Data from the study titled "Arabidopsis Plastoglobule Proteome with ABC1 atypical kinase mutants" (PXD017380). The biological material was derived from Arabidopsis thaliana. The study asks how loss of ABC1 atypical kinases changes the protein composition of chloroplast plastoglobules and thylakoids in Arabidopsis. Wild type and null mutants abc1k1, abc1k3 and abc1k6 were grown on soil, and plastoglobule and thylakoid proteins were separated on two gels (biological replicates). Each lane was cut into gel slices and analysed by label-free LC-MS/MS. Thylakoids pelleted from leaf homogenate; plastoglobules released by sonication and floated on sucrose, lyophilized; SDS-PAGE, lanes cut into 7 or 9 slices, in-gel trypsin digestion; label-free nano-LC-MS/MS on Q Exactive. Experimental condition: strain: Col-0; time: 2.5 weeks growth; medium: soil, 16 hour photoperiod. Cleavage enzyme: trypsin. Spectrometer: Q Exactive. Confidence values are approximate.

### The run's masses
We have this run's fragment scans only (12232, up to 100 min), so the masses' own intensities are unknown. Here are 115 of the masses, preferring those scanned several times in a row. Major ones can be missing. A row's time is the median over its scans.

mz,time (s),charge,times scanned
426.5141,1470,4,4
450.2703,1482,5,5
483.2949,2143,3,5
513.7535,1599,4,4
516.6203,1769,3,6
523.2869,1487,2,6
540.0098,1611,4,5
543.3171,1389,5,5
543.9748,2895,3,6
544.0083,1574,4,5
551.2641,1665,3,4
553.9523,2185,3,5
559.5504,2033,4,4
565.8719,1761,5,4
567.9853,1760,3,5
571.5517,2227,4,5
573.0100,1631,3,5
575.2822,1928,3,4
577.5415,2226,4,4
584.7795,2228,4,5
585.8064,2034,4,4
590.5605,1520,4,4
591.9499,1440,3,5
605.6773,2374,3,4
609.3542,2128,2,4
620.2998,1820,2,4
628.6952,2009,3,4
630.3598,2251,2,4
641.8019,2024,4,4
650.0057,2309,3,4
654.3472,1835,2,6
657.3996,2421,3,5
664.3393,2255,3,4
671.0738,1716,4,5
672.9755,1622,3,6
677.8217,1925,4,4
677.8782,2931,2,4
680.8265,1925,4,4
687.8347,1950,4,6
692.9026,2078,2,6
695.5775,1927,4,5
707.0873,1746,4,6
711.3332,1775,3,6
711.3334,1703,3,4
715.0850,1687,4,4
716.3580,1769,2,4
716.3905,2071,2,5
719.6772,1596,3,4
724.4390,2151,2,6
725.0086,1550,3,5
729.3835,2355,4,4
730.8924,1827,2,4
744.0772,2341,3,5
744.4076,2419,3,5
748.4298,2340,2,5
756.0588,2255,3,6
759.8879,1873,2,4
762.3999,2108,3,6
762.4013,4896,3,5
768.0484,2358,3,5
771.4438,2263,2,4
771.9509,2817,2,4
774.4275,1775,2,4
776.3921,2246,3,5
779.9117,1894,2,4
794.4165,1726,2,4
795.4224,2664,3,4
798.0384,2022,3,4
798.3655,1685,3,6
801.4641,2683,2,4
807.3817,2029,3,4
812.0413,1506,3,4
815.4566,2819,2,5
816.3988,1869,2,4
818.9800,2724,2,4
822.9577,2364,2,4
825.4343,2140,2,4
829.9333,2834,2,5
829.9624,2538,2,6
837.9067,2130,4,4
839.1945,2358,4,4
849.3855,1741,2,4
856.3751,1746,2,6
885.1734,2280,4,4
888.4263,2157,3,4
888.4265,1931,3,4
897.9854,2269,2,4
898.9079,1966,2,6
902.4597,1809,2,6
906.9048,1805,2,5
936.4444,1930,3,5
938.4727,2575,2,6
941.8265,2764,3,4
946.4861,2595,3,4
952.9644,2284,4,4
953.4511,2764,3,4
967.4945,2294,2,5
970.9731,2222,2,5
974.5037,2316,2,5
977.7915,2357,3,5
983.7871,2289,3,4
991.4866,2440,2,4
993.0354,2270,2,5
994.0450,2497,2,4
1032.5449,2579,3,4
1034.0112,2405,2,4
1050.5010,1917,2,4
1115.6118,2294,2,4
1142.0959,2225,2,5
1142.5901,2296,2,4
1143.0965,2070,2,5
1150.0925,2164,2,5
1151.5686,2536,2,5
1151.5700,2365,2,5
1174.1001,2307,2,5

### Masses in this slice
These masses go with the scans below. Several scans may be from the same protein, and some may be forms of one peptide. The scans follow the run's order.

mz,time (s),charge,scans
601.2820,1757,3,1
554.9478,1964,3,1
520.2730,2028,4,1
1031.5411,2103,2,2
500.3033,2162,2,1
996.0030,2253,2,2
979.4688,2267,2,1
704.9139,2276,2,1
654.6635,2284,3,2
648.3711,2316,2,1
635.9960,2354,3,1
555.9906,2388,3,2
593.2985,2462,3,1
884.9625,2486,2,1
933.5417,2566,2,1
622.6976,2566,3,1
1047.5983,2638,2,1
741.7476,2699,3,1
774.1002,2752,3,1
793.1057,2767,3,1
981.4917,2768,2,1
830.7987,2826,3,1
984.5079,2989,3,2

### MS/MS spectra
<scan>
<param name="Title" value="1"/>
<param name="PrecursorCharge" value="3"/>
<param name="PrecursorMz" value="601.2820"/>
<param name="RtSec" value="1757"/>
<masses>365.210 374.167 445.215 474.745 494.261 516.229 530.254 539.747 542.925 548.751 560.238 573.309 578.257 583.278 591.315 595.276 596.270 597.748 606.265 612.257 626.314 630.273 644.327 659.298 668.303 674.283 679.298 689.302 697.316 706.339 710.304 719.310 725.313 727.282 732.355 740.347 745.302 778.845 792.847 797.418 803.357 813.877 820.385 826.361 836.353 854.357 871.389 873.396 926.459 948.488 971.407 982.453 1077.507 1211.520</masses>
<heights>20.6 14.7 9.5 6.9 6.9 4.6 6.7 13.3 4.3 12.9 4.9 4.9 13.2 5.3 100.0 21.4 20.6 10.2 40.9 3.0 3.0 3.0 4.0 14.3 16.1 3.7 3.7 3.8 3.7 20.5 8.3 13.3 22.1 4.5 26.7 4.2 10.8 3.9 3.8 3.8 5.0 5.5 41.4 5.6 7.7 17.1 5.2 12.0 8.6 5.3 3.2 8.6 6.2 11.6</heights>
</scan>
Sequences that fit:
1. [Formyl]-FYKEEEKNDPEFAK [fairly high]
Source protein: Phosphoglycerate kinase 1, chloroplastic (PGK1, Q9LD57)
Annotation: y4 = 494.26; y5 = 591.32; y6 = 706.34; y7 = 820.39; y8 = 948.49; y8^2+ = 474.75; y11^2+ = 668.30; y12^2+ = 732.36; y13^2+ = 813.88; y13^3+ = 542.93; b4 = 596.27; b5 = 725.31; b6 = 854.36; b7 = 982.45; b8^2+ = 548.75; b9 = 1211.52; b9^2+ = 606.27; b11^2+ = 719.31; b12^2+ = 792.85; y5-H2O = 573.31; y7-NH3 = 803.36; y9-H2O^2+ = 530.25; y11-H2O^2+ = 659.30; b4-H2O = 578.26; b6-H2O = 836.35; b8-H2O^2+ = 539.75; b9-NH3^2+ = 597.75; b11-H2O^2+ = 710.30; a5 = 697.32; a6 = 826.36; parent-H2O^3+ = 595.28; internal KEEE = 516.23

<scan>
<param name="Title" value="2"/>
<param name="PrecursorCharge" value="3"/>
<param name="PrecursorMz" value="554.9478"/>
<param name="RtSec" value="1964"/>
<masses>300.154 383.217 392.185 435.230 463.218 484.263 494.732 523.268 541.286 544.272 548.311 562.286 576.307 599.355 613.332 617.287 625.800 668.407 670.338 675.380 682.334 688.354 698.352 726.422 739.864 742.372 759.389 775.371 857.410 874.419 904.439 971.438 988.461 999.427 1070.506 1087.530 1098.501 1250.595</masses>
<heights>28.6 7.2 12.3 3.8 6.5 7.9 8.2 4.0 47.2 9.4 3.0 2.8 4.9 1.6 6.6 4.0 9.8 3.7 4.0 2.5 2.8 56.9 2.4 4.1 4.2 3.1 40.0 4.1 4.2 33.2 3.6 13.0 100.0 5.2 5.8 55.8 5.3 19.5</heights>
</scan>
Sequences that fit:
1. LADLYVNDAFGTAHR [high]
Source protein: Phosphoglycerate kinase 1, chloroplastic (PGK1, Q9LD57) (or a close relative)
Annotation: y3 = 383.22; y4 = 484.26; y5 = 541.29; y6 = 688.35; y7 = 759.39; y8 = 874.42; y9 = 988.46; y9^2+ = 494.73; y10 = 1087.53; y10^2+ = 544.27; y11 = 1250.60; y11^2+ = 625.80; y12^2+ = 682.33; y13^2+ = 739.86; y14^2+ = 775.37; b3 = 300.15; b5 = 576.31; b6 = 675.38; b8 = 904.44; y5-H2O = 523.27; y6-H2O = 670.34; y7-NH3 = 742.37; y9-NH3 = 971.44; y10-NH3 = 1070.51; y11-NH3^2+ = 617.29; a5 = 548.31; internal DLY = 392.19; internal ADLY = 463.22

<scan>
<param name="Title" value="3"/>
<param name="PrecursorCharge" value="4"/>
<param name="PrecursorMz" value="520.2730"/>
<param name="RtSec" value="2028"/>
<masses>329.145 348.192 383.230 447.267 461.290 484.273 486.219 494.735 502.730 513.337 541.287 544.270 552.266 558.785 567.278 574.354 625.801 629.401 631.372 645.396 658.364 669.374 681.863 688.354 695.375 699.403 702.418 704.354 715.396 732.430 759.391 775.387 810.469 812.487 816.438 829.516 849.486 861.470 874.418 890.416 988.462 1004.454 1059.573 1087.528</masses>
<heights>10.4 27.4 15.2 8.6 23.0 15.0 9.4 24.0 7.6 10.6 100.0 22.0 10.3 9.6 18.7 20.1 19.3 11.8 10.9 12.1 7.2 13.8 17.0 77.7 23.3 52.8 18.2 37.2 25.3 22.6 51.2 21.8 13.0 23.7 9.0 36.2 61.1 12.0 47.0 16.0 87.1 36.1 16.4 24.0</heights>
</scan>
Sequences that fit: no reliable match

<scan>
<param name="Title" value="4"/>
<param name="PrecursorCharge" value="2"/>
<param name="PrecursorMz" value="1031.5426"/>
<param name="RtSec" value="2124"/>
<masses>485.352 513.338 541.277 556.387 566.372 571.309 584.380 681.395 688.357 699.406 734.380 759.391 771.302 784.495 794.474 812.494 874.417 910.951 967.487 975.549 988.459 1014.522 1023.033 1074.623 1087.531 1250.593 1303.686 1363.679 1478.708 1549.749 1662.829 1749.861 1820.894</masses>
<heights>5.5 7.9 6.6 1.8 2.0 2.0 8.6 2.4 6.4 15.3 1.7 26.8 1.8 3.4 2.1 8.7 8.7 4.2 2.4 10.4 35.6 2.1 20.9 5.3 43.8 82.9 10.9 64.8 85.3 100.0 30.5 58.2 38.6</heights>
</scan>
Compared with scan 2, the neutral mass is about 399.25 Da heavier. The peaks in common include scan 2's y6, y7, y8, y9, y10 and y11. Shifted by that mass: that scan's b3 to 699.41 (b7 here), b5 to 975.55 (b9 here), b6 to 1074.62 (b10 here), b8 to 1303.69 (b12 here).
Sequences that fit:
1. KLASLADLYVNDAFGTAHR [high]
Source protein: Phosphoglycerate kinase 1, chloroplastic (PGK1, Q9LD57) (or a close relative)
Annotation: y6 = 688.36; y7 = 759.39; y8 = 874.42; y9 = 988.46; y10 = 1087.53; y11 = 1250.59; y12 = 1363.68; y13 = 1478.71; y14 = 1549.75; y15 = 1662.83; y16 = 1749.86; y17 = 1820.89; y17^2+ = 910.95; y18^2+ = 967.49; b5 = 513.34; b6 = 584.38; b7 = 699.41; b8 = 812.49; b9 = 975.55; b10 = 1074.62; b12 = 1303.69; b6-H2O = 566.37; b7-H2O = 681.40; b8-H2O = 794.47; a8 = 784.50; parent-NH3^2+ = 1023.03

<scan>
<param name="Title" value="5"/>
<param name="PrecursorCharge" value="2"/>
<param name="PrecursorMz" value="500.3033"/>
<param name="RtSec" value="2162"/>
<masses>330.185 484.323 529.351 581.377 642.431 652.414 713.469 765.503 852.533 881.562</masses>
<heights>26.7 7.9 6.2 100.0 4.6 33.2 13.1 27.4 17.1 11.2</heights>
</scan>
Sequences that fit:
1. FSLAPLVPR [high]
Source protein: Phosphoglycerate kinase 1, chloroplastic (PGK1, Q9LD57) (or a close relative)
Annotation: y4 = 484.32; y5 = 581.38; y6 = 652.41; y7 = 765.50; y8 = 852.53; b3-H2O = 330.19

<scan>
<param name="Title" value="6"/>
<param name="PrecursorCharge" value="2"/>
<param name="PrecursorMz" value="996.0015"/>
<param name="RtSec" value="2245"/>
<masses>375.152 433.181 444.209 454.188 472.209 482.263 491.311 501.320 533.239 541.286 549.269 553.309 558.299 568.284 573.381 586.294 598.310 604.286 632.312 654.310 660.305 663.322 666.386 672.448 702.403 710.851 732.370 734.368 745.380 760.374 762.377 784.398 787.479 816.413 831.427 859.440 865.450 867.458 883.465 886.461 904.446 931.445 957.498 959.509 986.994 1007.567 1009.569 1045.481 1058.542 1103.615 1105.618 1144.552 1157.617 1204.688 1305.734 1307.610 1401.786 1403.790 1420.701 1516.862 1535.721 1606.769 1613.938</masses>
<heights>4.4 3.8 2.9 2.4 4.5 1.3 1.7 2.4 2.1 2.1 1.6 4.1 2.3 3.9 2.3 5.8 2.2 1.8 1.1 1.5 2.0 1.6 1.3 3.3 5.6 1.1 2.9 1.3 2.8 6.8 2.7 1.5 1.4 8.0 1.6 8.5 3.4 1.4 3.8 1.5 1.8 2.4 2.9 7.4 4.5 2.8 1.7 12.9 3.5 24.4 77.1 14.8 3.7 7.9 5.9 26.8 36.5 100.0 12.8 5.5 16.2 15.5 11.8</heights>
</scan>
Sequences that fit:
1. LASLADLYVNDAFGTAH[Carbamidomethyl]R [medium]
Source protein: Phosphoglycerate kinase 1, chloroplastic (PGK1, Q9LD57) (or a close relative), if the peptide is right
Annotation: y4 = 541.29; y5 = 598.31; y6 = 745.38; y7 = 816.41; y8 = 931.45; y9 = 1045.48; y10 = 1144.55; y11 = 1307.61; y11^2+ = 654.31; y12 = 1420.70; y12^2+ = 710.85; y13 = 1535.72; y14 = 1606.77; b6-H2O = 553.31; b7-H2O = 666.39; parent-H2O^2+ = 986.99

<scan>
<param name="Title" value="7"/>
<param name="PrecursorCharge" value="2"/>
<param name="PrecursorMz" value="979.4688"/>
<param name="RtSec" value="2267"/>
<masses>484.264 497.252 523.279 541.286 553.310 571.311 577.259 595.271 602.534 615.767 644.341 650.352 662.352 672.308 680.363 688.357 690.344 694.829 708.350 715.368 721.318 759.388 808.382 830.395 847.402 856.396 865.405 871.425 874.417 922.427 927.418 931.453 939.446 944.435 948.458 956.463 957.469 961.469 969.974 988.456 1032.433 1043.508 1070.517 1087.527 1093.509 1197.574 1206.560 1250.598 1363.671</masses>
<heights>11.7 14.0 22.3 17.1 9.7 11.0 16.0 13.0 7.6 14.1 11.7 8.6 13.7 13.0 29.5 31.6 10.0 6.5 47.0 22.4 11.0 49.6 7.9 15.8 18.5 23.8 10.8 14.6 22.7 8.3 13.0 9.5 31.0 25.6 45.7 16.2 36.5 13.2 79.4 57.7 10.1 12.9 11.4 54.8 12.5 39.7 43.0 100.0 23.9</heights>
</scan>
Against scan 4, the neutral mass is about 104.15 Da lighter. The peaks in common include that scan's y6, y7, y8, y9, y10, y11 and y12. Moved by the same mass: scan 4's b7 to 595.27 (b6 here), b8 to 708.35 (b7 here).
Sequences that fit:
1. LASLADLYVNDAFGTAHR and an aluminium ion in place of three protons (+23.958 Da), position not fixed by the fragments [fairly high]
Source protein: Phosphoglycerate kinase 1, chloroplastic (PGK1, Q9LD57) (or a close relative)
Annotation: y4 = 484.26; y5 = 541.29; y6 = 688.36; y7 = 759.39; y8 = 874.42; y9 = 988.46; y10 = 1087.53; y11 = 1250.60; y12 = 1363.67; b6 = 595.27; b7 = 708.35; b8 = 871.43; y5-H2O = 523.28; y8-H2O = 856.40; y10-NH3 = 1070.52; b6-H2O = 577.26; b7-H2O = 690.34

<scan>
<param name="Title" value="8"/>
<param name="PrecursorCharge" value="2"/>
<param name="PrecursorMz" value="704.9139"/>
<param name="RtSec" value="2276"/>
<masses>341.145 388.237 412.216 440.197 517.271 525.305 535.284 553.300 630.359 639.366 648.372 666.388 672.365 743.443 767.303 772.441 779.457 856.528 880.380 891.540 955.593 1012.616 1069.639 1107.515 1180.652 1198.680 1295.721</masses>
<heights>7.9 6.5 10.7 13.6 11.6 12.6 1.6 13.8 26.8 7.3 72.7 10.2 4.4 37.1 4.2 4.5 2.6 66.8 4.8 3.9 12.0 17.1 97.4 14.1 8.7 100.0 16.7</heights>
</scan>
Sequences that fit:
1. LPEGGVLLLENVR [high]
Source protein: Phosphoglycerate kinase 1, chloroplastic (PGK1, Q9LD57) (or a close relative)
Annotation: y3 = 388.24; y4 = 517.27; y5 = 630.36; y6 = 743.44; y7 = 856.53; y8 = 955.59; y9 = 1012.62; y10 = 1069.64; y11 = 1198.68; y12 = 1295.72; y12^2+ = 648.37; b6 = 553.30; b7 = 666.39; b8 = 779.46; y12-H2O^2+ = 639.37; b6-H2O = 535.28; a6 = 525.31; internal PEGG = 341.15

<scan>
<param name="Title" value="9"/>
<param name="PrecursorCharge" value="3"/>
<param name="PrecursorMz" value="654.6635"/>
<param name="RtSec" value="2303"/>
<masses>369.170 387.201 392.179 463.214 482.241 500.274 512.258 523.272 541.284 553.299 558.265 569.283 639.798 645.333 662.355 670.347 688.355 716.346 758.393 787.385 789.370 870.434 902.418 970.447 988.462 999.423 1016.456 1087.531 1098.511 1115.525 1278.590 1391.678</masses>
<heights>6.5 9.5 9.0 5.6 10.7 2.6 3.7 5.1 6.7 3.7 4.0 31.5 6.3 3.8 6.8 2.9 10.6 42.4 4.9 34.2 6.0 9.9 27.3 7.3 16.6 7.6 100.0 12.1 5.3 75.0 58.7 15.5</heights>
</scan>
Sequences that fit:
1. LASLADLYVNDAFGT[Formyl]AHR [fairly high]
Source protein: Phosphoglycerate kinase 1, chloroplastic (PGK1, Q9LD57) (or a close relative)
Annotation: y4 = 512.26; y5 = 569.28; y6 = 716.35; y7 = 787.39; y8 = 902.42; y9 = 1016.46; y10 = 1115.53; y10^2+ = 558.27; y11 = 1278.59; y11^2+ = 639.80; y12 = 1391.68; y14^2+ = 789.37; y9-NH3 = 999.42; b6-H2O = 553.30; internal DLY = 392.18

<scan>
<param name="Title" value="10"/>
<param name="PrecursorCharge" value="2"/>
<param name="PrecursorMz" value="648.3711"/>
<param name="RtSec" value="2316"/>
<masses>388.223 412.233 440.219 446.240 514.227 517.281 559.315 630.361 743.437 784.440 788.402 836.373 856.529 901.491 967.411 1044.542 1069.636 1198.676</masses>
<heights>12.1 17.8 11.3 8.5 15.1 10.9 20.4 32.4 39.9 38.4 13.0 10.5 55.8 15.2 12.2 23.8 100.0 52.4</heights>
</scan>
Against scan 8, this peptide measures about 113.09 Da lighter. Shared peaks include that scan's y4, y5, y6, y7, y10 and y11. Moved by the same mass: scan 8's b6 to 440.22 (b5 here).
Sequences that fit:
1. PEGGVLLLENVR [high]
Source protein: Phosphoglycerate kinase 1, chloroplastic (PGK1, Q9LD57) (or a close relative)
Annotation: y3 = 388.22; y4 = 517.28; y5 = 630.36; y6 = 743.44; y7 = 856.53; y10 = 1069.64; y11 = 1198.68; b5 = 440.22

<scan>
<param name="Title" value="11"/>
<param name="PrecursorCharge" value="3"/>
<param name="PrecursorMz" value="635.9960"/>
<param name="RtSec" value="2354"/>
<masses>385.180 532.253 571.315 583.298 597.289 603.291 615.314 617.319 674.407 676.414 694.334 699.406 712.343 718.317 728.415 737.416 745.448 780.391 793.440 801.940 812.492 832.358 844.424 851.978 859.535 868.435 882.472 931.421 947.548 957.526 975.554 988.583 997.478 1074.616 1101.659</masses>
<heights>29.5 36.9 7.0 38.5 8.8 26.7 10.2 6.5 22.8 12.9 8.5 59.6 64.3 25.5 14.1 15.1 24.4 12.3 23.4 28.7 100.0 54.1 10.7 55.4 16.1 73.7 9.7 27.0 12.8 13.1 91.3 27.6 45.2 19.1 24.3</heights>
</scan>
Relative to scan 4, this peptide measures about 156.10 Da lighter. Shared peaks include scan 4's b7, b8, b9 and b10. Shifted by that mass: scan 4's y6 to 532.25 (y5 here), y7 to 603.29 (y6 here), y8 to 718.32 (y7 here), y9 to 832.36 (y8 here), y10 to 931.42 (y9 here).
Sequences that fit:
1. KLASLADLYVNDAFGTAH [fairly high]
Source protein: Phosphoglycerate kinase 1, chloroplastic (PGK1, Q9LD57) (or a close relative)
Annotation: y4 = 385.18; y5 = 532.25; y6 = 603.29; y7 = 718.32; y8 = 832.36; y9 = 931.42; b7 = 699.41; b8 = 812.49; b9 = 975.55; b10 = 1074.62

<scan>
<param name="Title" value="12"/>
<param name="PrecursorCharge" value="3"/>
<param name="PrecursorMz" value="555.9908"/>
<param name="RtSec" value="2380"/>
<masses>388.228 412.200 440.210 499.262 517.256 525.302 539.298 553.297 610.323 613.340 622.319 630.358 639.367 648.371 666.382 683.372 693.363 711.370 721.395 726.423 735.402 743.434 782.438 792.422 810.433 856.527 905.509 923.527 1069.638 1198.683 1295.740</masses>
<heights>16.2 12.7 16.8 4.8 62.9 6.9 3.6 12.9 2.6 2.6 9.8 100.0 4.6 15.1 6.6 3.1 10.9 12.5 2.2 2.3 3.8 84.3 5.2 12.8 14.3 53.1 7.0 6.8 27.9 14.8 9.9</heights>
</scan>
Relative to scan 8, the neutral mass is about 257.14 Da heavier. Shared peaks include scan 8's y3, y5, y6, y7, y10, y11, y12 and y12^2+. Moved by the same mass: scan 8's b6 to 810.43 (b9 here), b7 to 923.53 (b10 here).
Sequences that fit:
1. VASLPEGGVLLLENVR [high]
Source protein: Phosphoglycerate kinase 1, chloroplastic (PGK1, Q9LD57) (or a close relative)
Annotation: y3 = 388.23; y5 = 630.36; y6 = 743.43; y7 = 856.53; y10 = 1069.64; y11 = 1198.68; y12 = 1295.74; y12^2+ = 648.37; b8 = 711.37; b9 = 810.43; b10 = 923.53; y4-H2O = 499.26; y5-NH3 = 613.34; y6-NH3 = 726.42; y12-H2O^2+ = 639.37; b8-H2O = 693.36; b9-H2O = 792.42; b10-H2O = 905.51; a8 = 683.37; a9 = 782.44; internal PEGGVL = 553.30

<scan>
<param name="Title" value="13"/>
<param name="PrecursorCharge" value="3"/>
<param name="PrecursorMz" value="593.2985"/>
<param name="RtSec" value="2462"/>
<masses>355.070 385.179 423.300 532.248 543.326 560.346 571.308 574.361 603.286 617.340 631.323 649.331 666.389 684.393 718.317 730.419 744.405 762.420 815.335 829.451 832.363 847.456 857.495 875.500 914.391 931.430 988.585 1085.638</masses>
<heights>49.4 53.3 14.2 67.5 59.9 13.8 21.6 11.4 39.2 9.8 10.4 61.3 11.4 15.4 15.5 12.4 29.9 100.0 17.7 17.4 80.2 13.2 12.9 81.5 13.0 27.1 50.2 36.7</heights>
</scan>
Compared with scan 11, this peptide measures about 128.09 Da lighter. Recurring here: scan 11's y4, y5, y6, y7, y8 and y9. Moved by the same mass: that scan's b7 to 571.31 (b6 here), b8 to 684.39 (b7 here), b9 to 847.46 (b8 here).
Sequences that fit:
1. LASLADLYVNDAFGTAH [high]
Source protein: Phosphoglycerate kinase 1, chloroplastic (PGK1, Q9LD57) (or a close relative)
Annotation: y4 = 385.18; y5 = 532.25; y6 = 603.29; y7 = 718.32; y8 = 832.36; y9 = 931.43; b6 = 571.31; b7 = 684.39; b8 = 847.46; y8-NH3 = 815.34; y9-NH3 = 914.39; b7-H2O = 666.39; b8-H2O = 829.45

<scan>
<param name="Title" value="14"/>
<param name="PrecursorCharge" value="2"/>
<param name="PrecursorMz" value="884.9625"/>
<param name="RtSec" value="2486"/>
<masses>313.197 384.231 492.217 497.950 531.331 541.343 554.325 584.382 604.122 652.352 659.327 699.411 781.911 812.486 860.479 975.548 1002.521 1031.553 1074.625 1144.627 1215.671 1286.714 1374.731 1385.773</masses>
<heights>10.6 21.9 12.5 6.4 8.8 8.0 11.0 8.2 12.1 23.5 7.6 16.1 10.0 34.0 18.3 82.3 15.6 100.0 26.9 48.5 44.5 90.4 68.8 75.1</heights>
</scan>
Relative to scan 11, the neutral mass is about 137.06 Da lighter. Recurring here: that scan's b7, b8, b9 and b10.
Sequences that fit:
1. KLASLADLYVNDAFGTA [fairly high]
Source protein: Phosphoglycerate kinase 1, chloroplastic (PGK1, Q9LD57) (or a close relative)
Annotation: b6 = 584.38; b7 = 699.41; b8 = 812.49; b9 = 975.55; b10 = 1074.63; b12^2+ = 652.35; b13 = 1374.73

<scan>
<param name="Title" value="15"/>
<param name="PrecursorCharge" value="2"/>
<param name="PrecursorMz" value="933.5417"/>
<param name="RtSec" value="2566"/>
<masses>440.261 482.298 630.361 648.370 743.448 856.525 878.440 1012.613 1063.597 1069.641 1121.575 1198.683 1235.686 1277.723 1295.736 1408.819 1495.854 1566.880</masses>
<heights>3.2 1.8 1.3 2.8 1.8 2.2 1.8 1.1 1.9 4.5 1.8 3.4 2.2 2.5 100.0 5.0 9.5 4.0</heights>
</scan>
Relative to scan 12, the neutral mass is about 200.12 Da heavier. Recurring here: scan 12's y5, y6, y7, y10, y11, y12 and y12^2+.
Sequences that fit:
1. SLVASLPEGGVLLLENVR [high]
Source protein: Phosphoglycerate kinase 1, chloroplastic (PGK1, Q9LD57)
Annotation: y5 = 630.36; y6 = 743.45; y7 = 856.53; y9 = 1012.61; y10 = 1069.64; y11 = 1198.68; y12 = 1295.74; y12^2+ = 648.37; y13 = 1408.82; y14 = 1495.85; y15 = 1566.88; y12-H2O = 1277.72

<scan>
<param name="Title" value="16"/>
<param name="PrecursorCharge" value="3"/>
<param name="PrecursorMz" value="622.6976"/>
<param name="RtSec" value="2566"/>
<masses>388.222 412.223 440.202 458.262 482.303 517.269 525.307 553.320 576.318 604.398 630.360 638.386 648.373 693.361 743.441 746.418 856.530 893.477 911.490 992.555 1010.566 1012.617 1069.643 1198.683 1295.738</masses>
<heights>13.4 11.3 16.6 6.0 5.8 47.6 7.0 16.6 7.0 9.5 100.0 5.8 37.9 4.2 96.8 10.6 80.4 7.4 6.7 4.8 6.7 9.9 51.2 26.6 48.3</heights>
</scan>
The same neutral mass as scan 15, in a different charge state and at about the same time. Recurring here: scan 15's y5, y6, y7, y9, y10, y11, y12 and y12^2+.
Sequences that fit:
1. SLVASLPEGGVLLLENVR [high]
Source protein: Phosphoglycerate kinase 1, chloroplastic (PGK1, Q9LD57)
Annotation: y4 = 517.27; y5 = 630.36; y6 = 743.44; y7 = 856.53; y9 = 1012.62; y10 = 1069.64; y11 = 1198.68; y12 = 1295.74; y12^2+ = 648.37; b5 = 458.26; b10 = 911.49; b11 = 1010.57; b10-H2O = 893.48; b11-H2O = 992.56

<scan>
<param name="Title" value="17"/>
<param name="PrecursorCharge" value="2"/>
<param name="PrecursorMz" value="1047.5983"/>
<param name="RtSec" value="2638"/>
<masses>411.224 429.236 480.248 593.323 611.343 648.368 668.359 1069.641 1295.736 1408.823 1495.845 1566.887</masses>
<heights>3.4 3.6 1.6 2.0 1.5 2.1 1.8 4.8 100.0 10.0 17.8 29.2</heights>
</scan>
Compared with scan 16, this peptide measures about 228.11 Da heavier. Recurring here: that scan's y10, y12 and y12^2+.
Sequences that fit:
1. VESLVASLPEGGVLLLENVR [fairly high]
Source protein: Phosphoglycerate kinase 1, chloroplastic (PGK1, Q9LD57)
Annotation: y10 = 1069.64; y12 = 1295.74; y12^2+ = 648.37; y13 = 1408.82; y14 = 1495.85; y15 = 1566.89; b4 = 429.24; b4-H2O = 411.22; b7-H2O = 668.36

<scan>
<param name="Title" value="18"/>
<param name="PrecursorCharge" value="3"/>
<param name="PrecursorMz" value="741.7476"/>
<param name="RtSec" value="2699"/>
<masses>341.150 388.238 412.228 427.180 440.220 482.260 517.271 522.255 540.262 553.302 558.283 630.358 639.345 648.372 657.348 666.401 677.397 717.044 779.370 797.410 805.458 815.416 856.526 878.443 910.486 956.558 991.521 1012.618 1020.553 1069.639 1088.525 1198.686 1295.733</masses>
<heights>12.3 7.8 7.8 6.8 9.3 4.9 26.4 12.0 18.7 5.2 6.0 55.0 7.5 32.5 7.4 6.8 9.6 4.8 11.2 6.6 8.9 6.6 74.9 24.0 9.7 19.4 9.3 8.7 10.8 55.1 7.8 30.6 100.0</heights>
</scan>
Relative to scan 17, the neutral mass is about 129.04 Da heavier. Shared peaks include scan 17's y10, y12 and y12^2+. Shifted by that mass: scan 17's b4 to 558.28 (b5 here).
Sequences that fit:
1. EVESLVASLPEGGVLLLENVR [high]
Source protein: Phosphoglycerate kinase 1, chloroplastic (PGK1, Q9LD57)
Annotation: y4 = 517.27; y5 = 630.36; y7 = 856.53; y9 = 1012.62; y10 = 1069.64; y11 = 1198.69; y12 = 1295.73; y12^2+ = 648.37; b5 = 558.28; b6 = 657.35; b8 = 815.42; b4-H2O = 427.18; b5-H2O = 540.26; b8-H2O = 797.41; b9-H2O = 910.49; internal PEGGVL = 553.30

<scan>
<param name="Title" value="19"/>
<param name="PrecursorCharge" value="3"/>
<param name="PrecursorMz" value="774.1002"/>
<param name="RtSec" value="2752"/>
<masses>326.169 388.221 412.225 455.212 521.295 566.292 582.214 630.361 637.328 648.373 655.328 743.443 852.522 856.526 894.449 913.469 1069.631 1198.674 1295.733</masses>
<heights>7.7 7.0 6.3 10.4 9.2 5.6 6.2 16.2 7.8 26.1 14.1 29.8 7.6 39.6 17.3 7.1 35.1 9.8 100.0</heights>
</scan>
Relative to scan 18, this peptide measures about 97.06 Da heavier. Recurring here: that scan's y5, y7, y10, y11, y12 and y12^2+. Shifted by that mass: that scan's b5 to 655.33 (b6 here).
Sequences that fit:
1. PEVESLVASLPEGGVLLLENVR [fairly high]
Source protein: Phosphoglycerate kinase 1, chloroplastic (PGK1, Q9LD57)
Annotation: y5 = 630.36; y6 = 743.44; y7 = 856.53; y10 = 1069.63; y11 = 1198.67; y12 = 1295.73; y12^2+ = 648.37; b3 = 326.17; b4 = 455.21; b6 = 655.33; b6-H2O = 637.33; b9-H2O = 894.45

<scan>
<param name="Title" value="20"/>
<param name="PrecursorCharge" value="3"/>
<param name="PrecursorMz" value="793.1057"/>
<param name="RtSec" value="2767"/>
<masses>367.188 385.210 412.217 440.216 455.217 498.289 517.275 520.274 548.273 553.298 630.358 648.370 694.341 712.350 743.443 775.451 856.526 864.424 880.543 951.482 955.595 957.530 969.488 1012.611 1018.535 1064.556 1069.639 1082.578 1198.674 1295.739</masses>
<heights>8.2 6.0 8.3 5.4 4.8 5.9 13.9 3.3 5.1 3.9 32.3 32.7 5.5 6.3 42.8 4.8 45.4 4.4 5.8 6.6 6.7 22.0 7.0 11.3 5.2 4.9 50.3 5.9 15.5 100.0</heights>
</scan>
Relative to scan 19, the neutral mass is about 57.02 Da heavier. Shared peaks include that scan's y5, y6, y7, y10, y11, y12 and y12^2+. Shifted by that mass: scan 19's b6 to 712.35 (b7 here).
Sequences that fit:
1. GPEVESLVASLPEGGVLLLENVR [high]
Source protein: Phosphoglycerate kinase 1, chloroplastic (PGK1, Q9LD57)
Annotation: y4 = 517.28; y5 = 630.36; y6 = 743.44; y7 = 856.53; y8 = 955.60; y9 = 1012.61; y10 = 1069.64; y11 = 1198.67; y12 = 1295.74; y12^2+ = 648.37; b7 = 712.35; b10 = 969.49; b11 = 1082.58; b7-H2O = 694.34; b10-H2O = 951.48; b11-H2O = 1064.56; internal PEGGV = 440.22; internal PEVE = 455.22; internal PEGGVL = 553.30

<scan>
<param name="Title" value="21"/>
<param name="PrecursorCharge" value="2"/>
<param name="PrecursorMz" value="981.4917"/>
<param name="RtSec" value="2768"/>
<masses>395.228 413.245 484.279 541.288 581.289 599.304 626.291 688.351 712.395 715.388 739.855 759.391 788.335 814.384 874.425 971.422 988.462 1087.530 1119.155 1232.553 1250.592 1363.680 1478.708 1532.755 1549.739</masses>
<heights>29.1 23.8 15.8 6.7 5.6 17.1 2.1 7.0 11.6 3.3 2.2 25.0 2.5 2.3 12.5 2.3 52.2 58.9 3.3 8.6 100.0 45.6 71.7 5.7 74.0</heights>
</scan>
Sequences that fit:
1. LAS[Formyl]LADLYVNDAFGTAHR [low]
2. [Formyl]-LASLADLYVNDAFGTAHR [low]
Source protein: Phosphoglycerate kinase 1, chloroplastic (PGK1, Q9LD57) (or a close relative)
Annotation for the leading candidate: y5 = 541.29; y6 = 688.35; y7 = 759.39; y8 = 874.43; y9 = 988.46; y10 = 1087.53; y11 = 1250.59; y12 = 1363.68; y13^2+ = 739.86; y14 = 1549.74; b4 = 413.25; b5 = 484.28; b6 = 599.30; b7 = 712.40; b14 = 1478.71; y9-NH3 = 971.42; b4-H2O = 395.23; b6-H2O = 581.29

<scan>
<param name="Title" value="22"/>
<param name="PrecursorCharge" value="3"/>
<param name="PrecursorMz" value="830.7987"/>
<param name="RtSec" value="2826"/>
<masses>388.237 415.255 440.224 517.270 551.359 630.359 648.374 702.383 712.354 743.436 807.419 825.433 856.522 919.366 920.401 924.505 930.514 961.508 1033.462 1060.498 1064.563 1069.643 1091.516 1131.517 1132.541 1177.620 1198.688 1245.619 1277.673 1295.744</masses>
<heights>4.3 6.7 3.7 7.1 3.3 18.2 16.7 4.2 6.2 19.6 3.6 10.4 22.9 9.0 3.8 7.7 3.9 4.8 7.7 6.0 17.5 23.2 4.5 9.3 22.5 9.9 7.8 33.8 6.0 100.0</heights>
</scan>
Against scan 20, the neutral mass is about 113.08 Da heavier. Shared peaks include scan 20's y4, y5, y6, y7, y10, y11, y12 and y12^2+. Moved by the same mass: scan 20's b7 to 825.43 (b8 here).
Sequences that fit:
1. IGPEVESLVASLPEGGVLLLENVR [fairly high]
Source protein: Phosphoglycerate kinase 1, chloroplastic (PGK1, Q9LD57)
Annotation: y3 = 388.24; y4 = 517.27; y5 = 630.36; y6 = 743.44; y7 = 856.52; y10 = 1069.64; y11 = 1198.69; y12 = 1295.74; y12^2+ = 648.37; b7 = 712.35; b8 = 825.43; b9 = 924.51; b8-H2O = 807.42; b11-H2O = 1064.56

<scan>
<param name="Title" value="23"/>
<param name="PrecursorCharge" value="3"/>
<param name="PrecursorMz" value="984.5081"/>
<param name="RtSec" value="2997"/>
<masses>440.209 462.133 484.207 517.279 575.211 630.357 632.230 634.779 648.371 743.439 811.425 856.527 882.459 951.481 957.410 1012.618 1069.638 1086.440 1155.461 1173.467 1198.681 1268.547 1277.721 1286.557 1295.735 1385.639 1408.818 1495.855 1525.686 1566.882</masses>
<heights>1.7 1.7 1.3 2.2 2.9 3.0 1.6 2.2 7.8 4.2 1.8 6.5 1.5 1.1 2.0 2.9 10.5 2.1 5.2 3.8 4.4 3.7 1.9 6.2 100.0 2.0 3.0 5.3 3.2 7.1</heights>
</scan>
Relative to scan 22, this peptide measures about 461.13 Da heavier. Shared peaks include that scan's y4, y5, y6, y7, y10, y11, y12 and y12^2+. Shifted by that mass: that scan's b7 to 1173.47 (b11 here), b8 to 1286.56 (b12 here), b9 to 1385.64 (b13 here).
Sequences that fit:
1. ADDC[Carbamidomethyl]IGPEVESLVASLPEGGVLLLENVR [high]
Source protein: Phosphoglycerate kinase 1, chloroplastic (PGK1, Q9LD57)
Annotation: y4 = 517.28; y5 = 630.36; y6 = 743.44; y7 = 856.53; y9 = 1012.62; y10 = 1069.64; y11 = 1198.68; y12 = 1295.74; y12^2+ = 648.37; y13 = 1408.82; y14 = 1495.86; y15 = 1566.88; b4 = 462.13; b5 = 575.21; b6 = 632.23; b9 = 957.41; b10 = 1086.44; b11 = 1173.47; b12 = 1286.56; b13 = 1385.64; y12-H2O = 1277.72; b11-H2O = 1155.46; b12-H2O = 1268.55; b15-H2O = 1525.69

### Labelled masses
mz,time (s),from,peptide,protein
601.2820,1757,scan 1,[Formyl]-FYKEEEKNDPEFAK,PGK1
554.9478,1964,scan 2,LADLYVNDAFGTAHR,PGK1 (or a close relative)
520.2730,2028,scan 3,unknown,-
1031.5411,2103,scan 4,KLASLADLYVNDAFGTAHR,PGK1 (or a close relative)
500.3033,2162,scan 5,FSLAPLVPR,PGK1 (or a close relative)
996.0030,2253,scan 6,LASLADLYVNDAFGTAH[Carbamidomethyl]R (uncertain),"PGK1 (or a close relative), if the peptide is right"
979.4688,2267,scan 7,"LASLADLYVNDAFGTAHR plus an aluminium ion in place of three protons (+23.958 Da), site not determined",PGK1 (or a close relative)
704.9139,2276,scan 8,LPEGGVLLLENVR,PGK1 (or a close relative)
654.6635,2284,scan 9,LASLADLYVNDAFGT[Formyl]AHR,PGK1 (or a close relative)
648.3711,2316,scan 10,PEGGVLLLENVR,PGK1 (or a close relative)
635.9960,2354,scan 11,KLASLADLYVNDAFGTAH,PGK1 (or a close relative)
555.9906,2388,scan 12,VASLPEGGVLLLENVR,PGK1 (or a close relative)
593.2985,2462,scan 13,LASLADLYVNDAFGTAH,PGK1 (or a close relative)
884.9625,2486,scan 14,KLASLADLYVNDAFGTA,PGK1 (or a close relative)
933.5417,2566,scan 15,SLVASLPEGGVLLLENVR,PGK1
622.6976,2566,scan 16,SLVASLPEGGVLLLENVR,PGK1
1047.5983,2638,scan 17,VESLVASLPEGGVLLLENVR,PGK1
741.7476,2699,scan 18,EVESLVASLPEGGVLLLENVR,PGK1
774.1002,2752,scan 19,PEVESLVASLPEGGVLLLENVR,PGK1
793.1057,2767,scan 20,GPEVESLVASLPEGGVLLLENVR,PGK1
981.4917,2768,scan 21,LAS[Formyl]LADLYVNDAFGTAHR (site uncertain),PGK1 (or a close relative)
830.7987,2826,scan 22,IGPEVESLVASLPEGGVLLLENVR,PGK1
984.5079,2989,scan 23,ADDC[Carbamidomethyl]IGPEVESLVASLPEGGVLLLENVR,PGK1

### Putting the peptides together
- Scans 1, 2, 4, 5, 7, 8, 9, 10, 11, 12, 13, 14, 15, 16, 17, 18, 19, 20, 21, 22 and 23: 18 peptides of Phosphoglycerate kinase 1, chloroplastic (PGK1, Q9LD57). These scans cover residues 150-158 and 170-230 of its 481 residues. 10 of the peptides could also come from a close relative. Scan 6 may belong here too.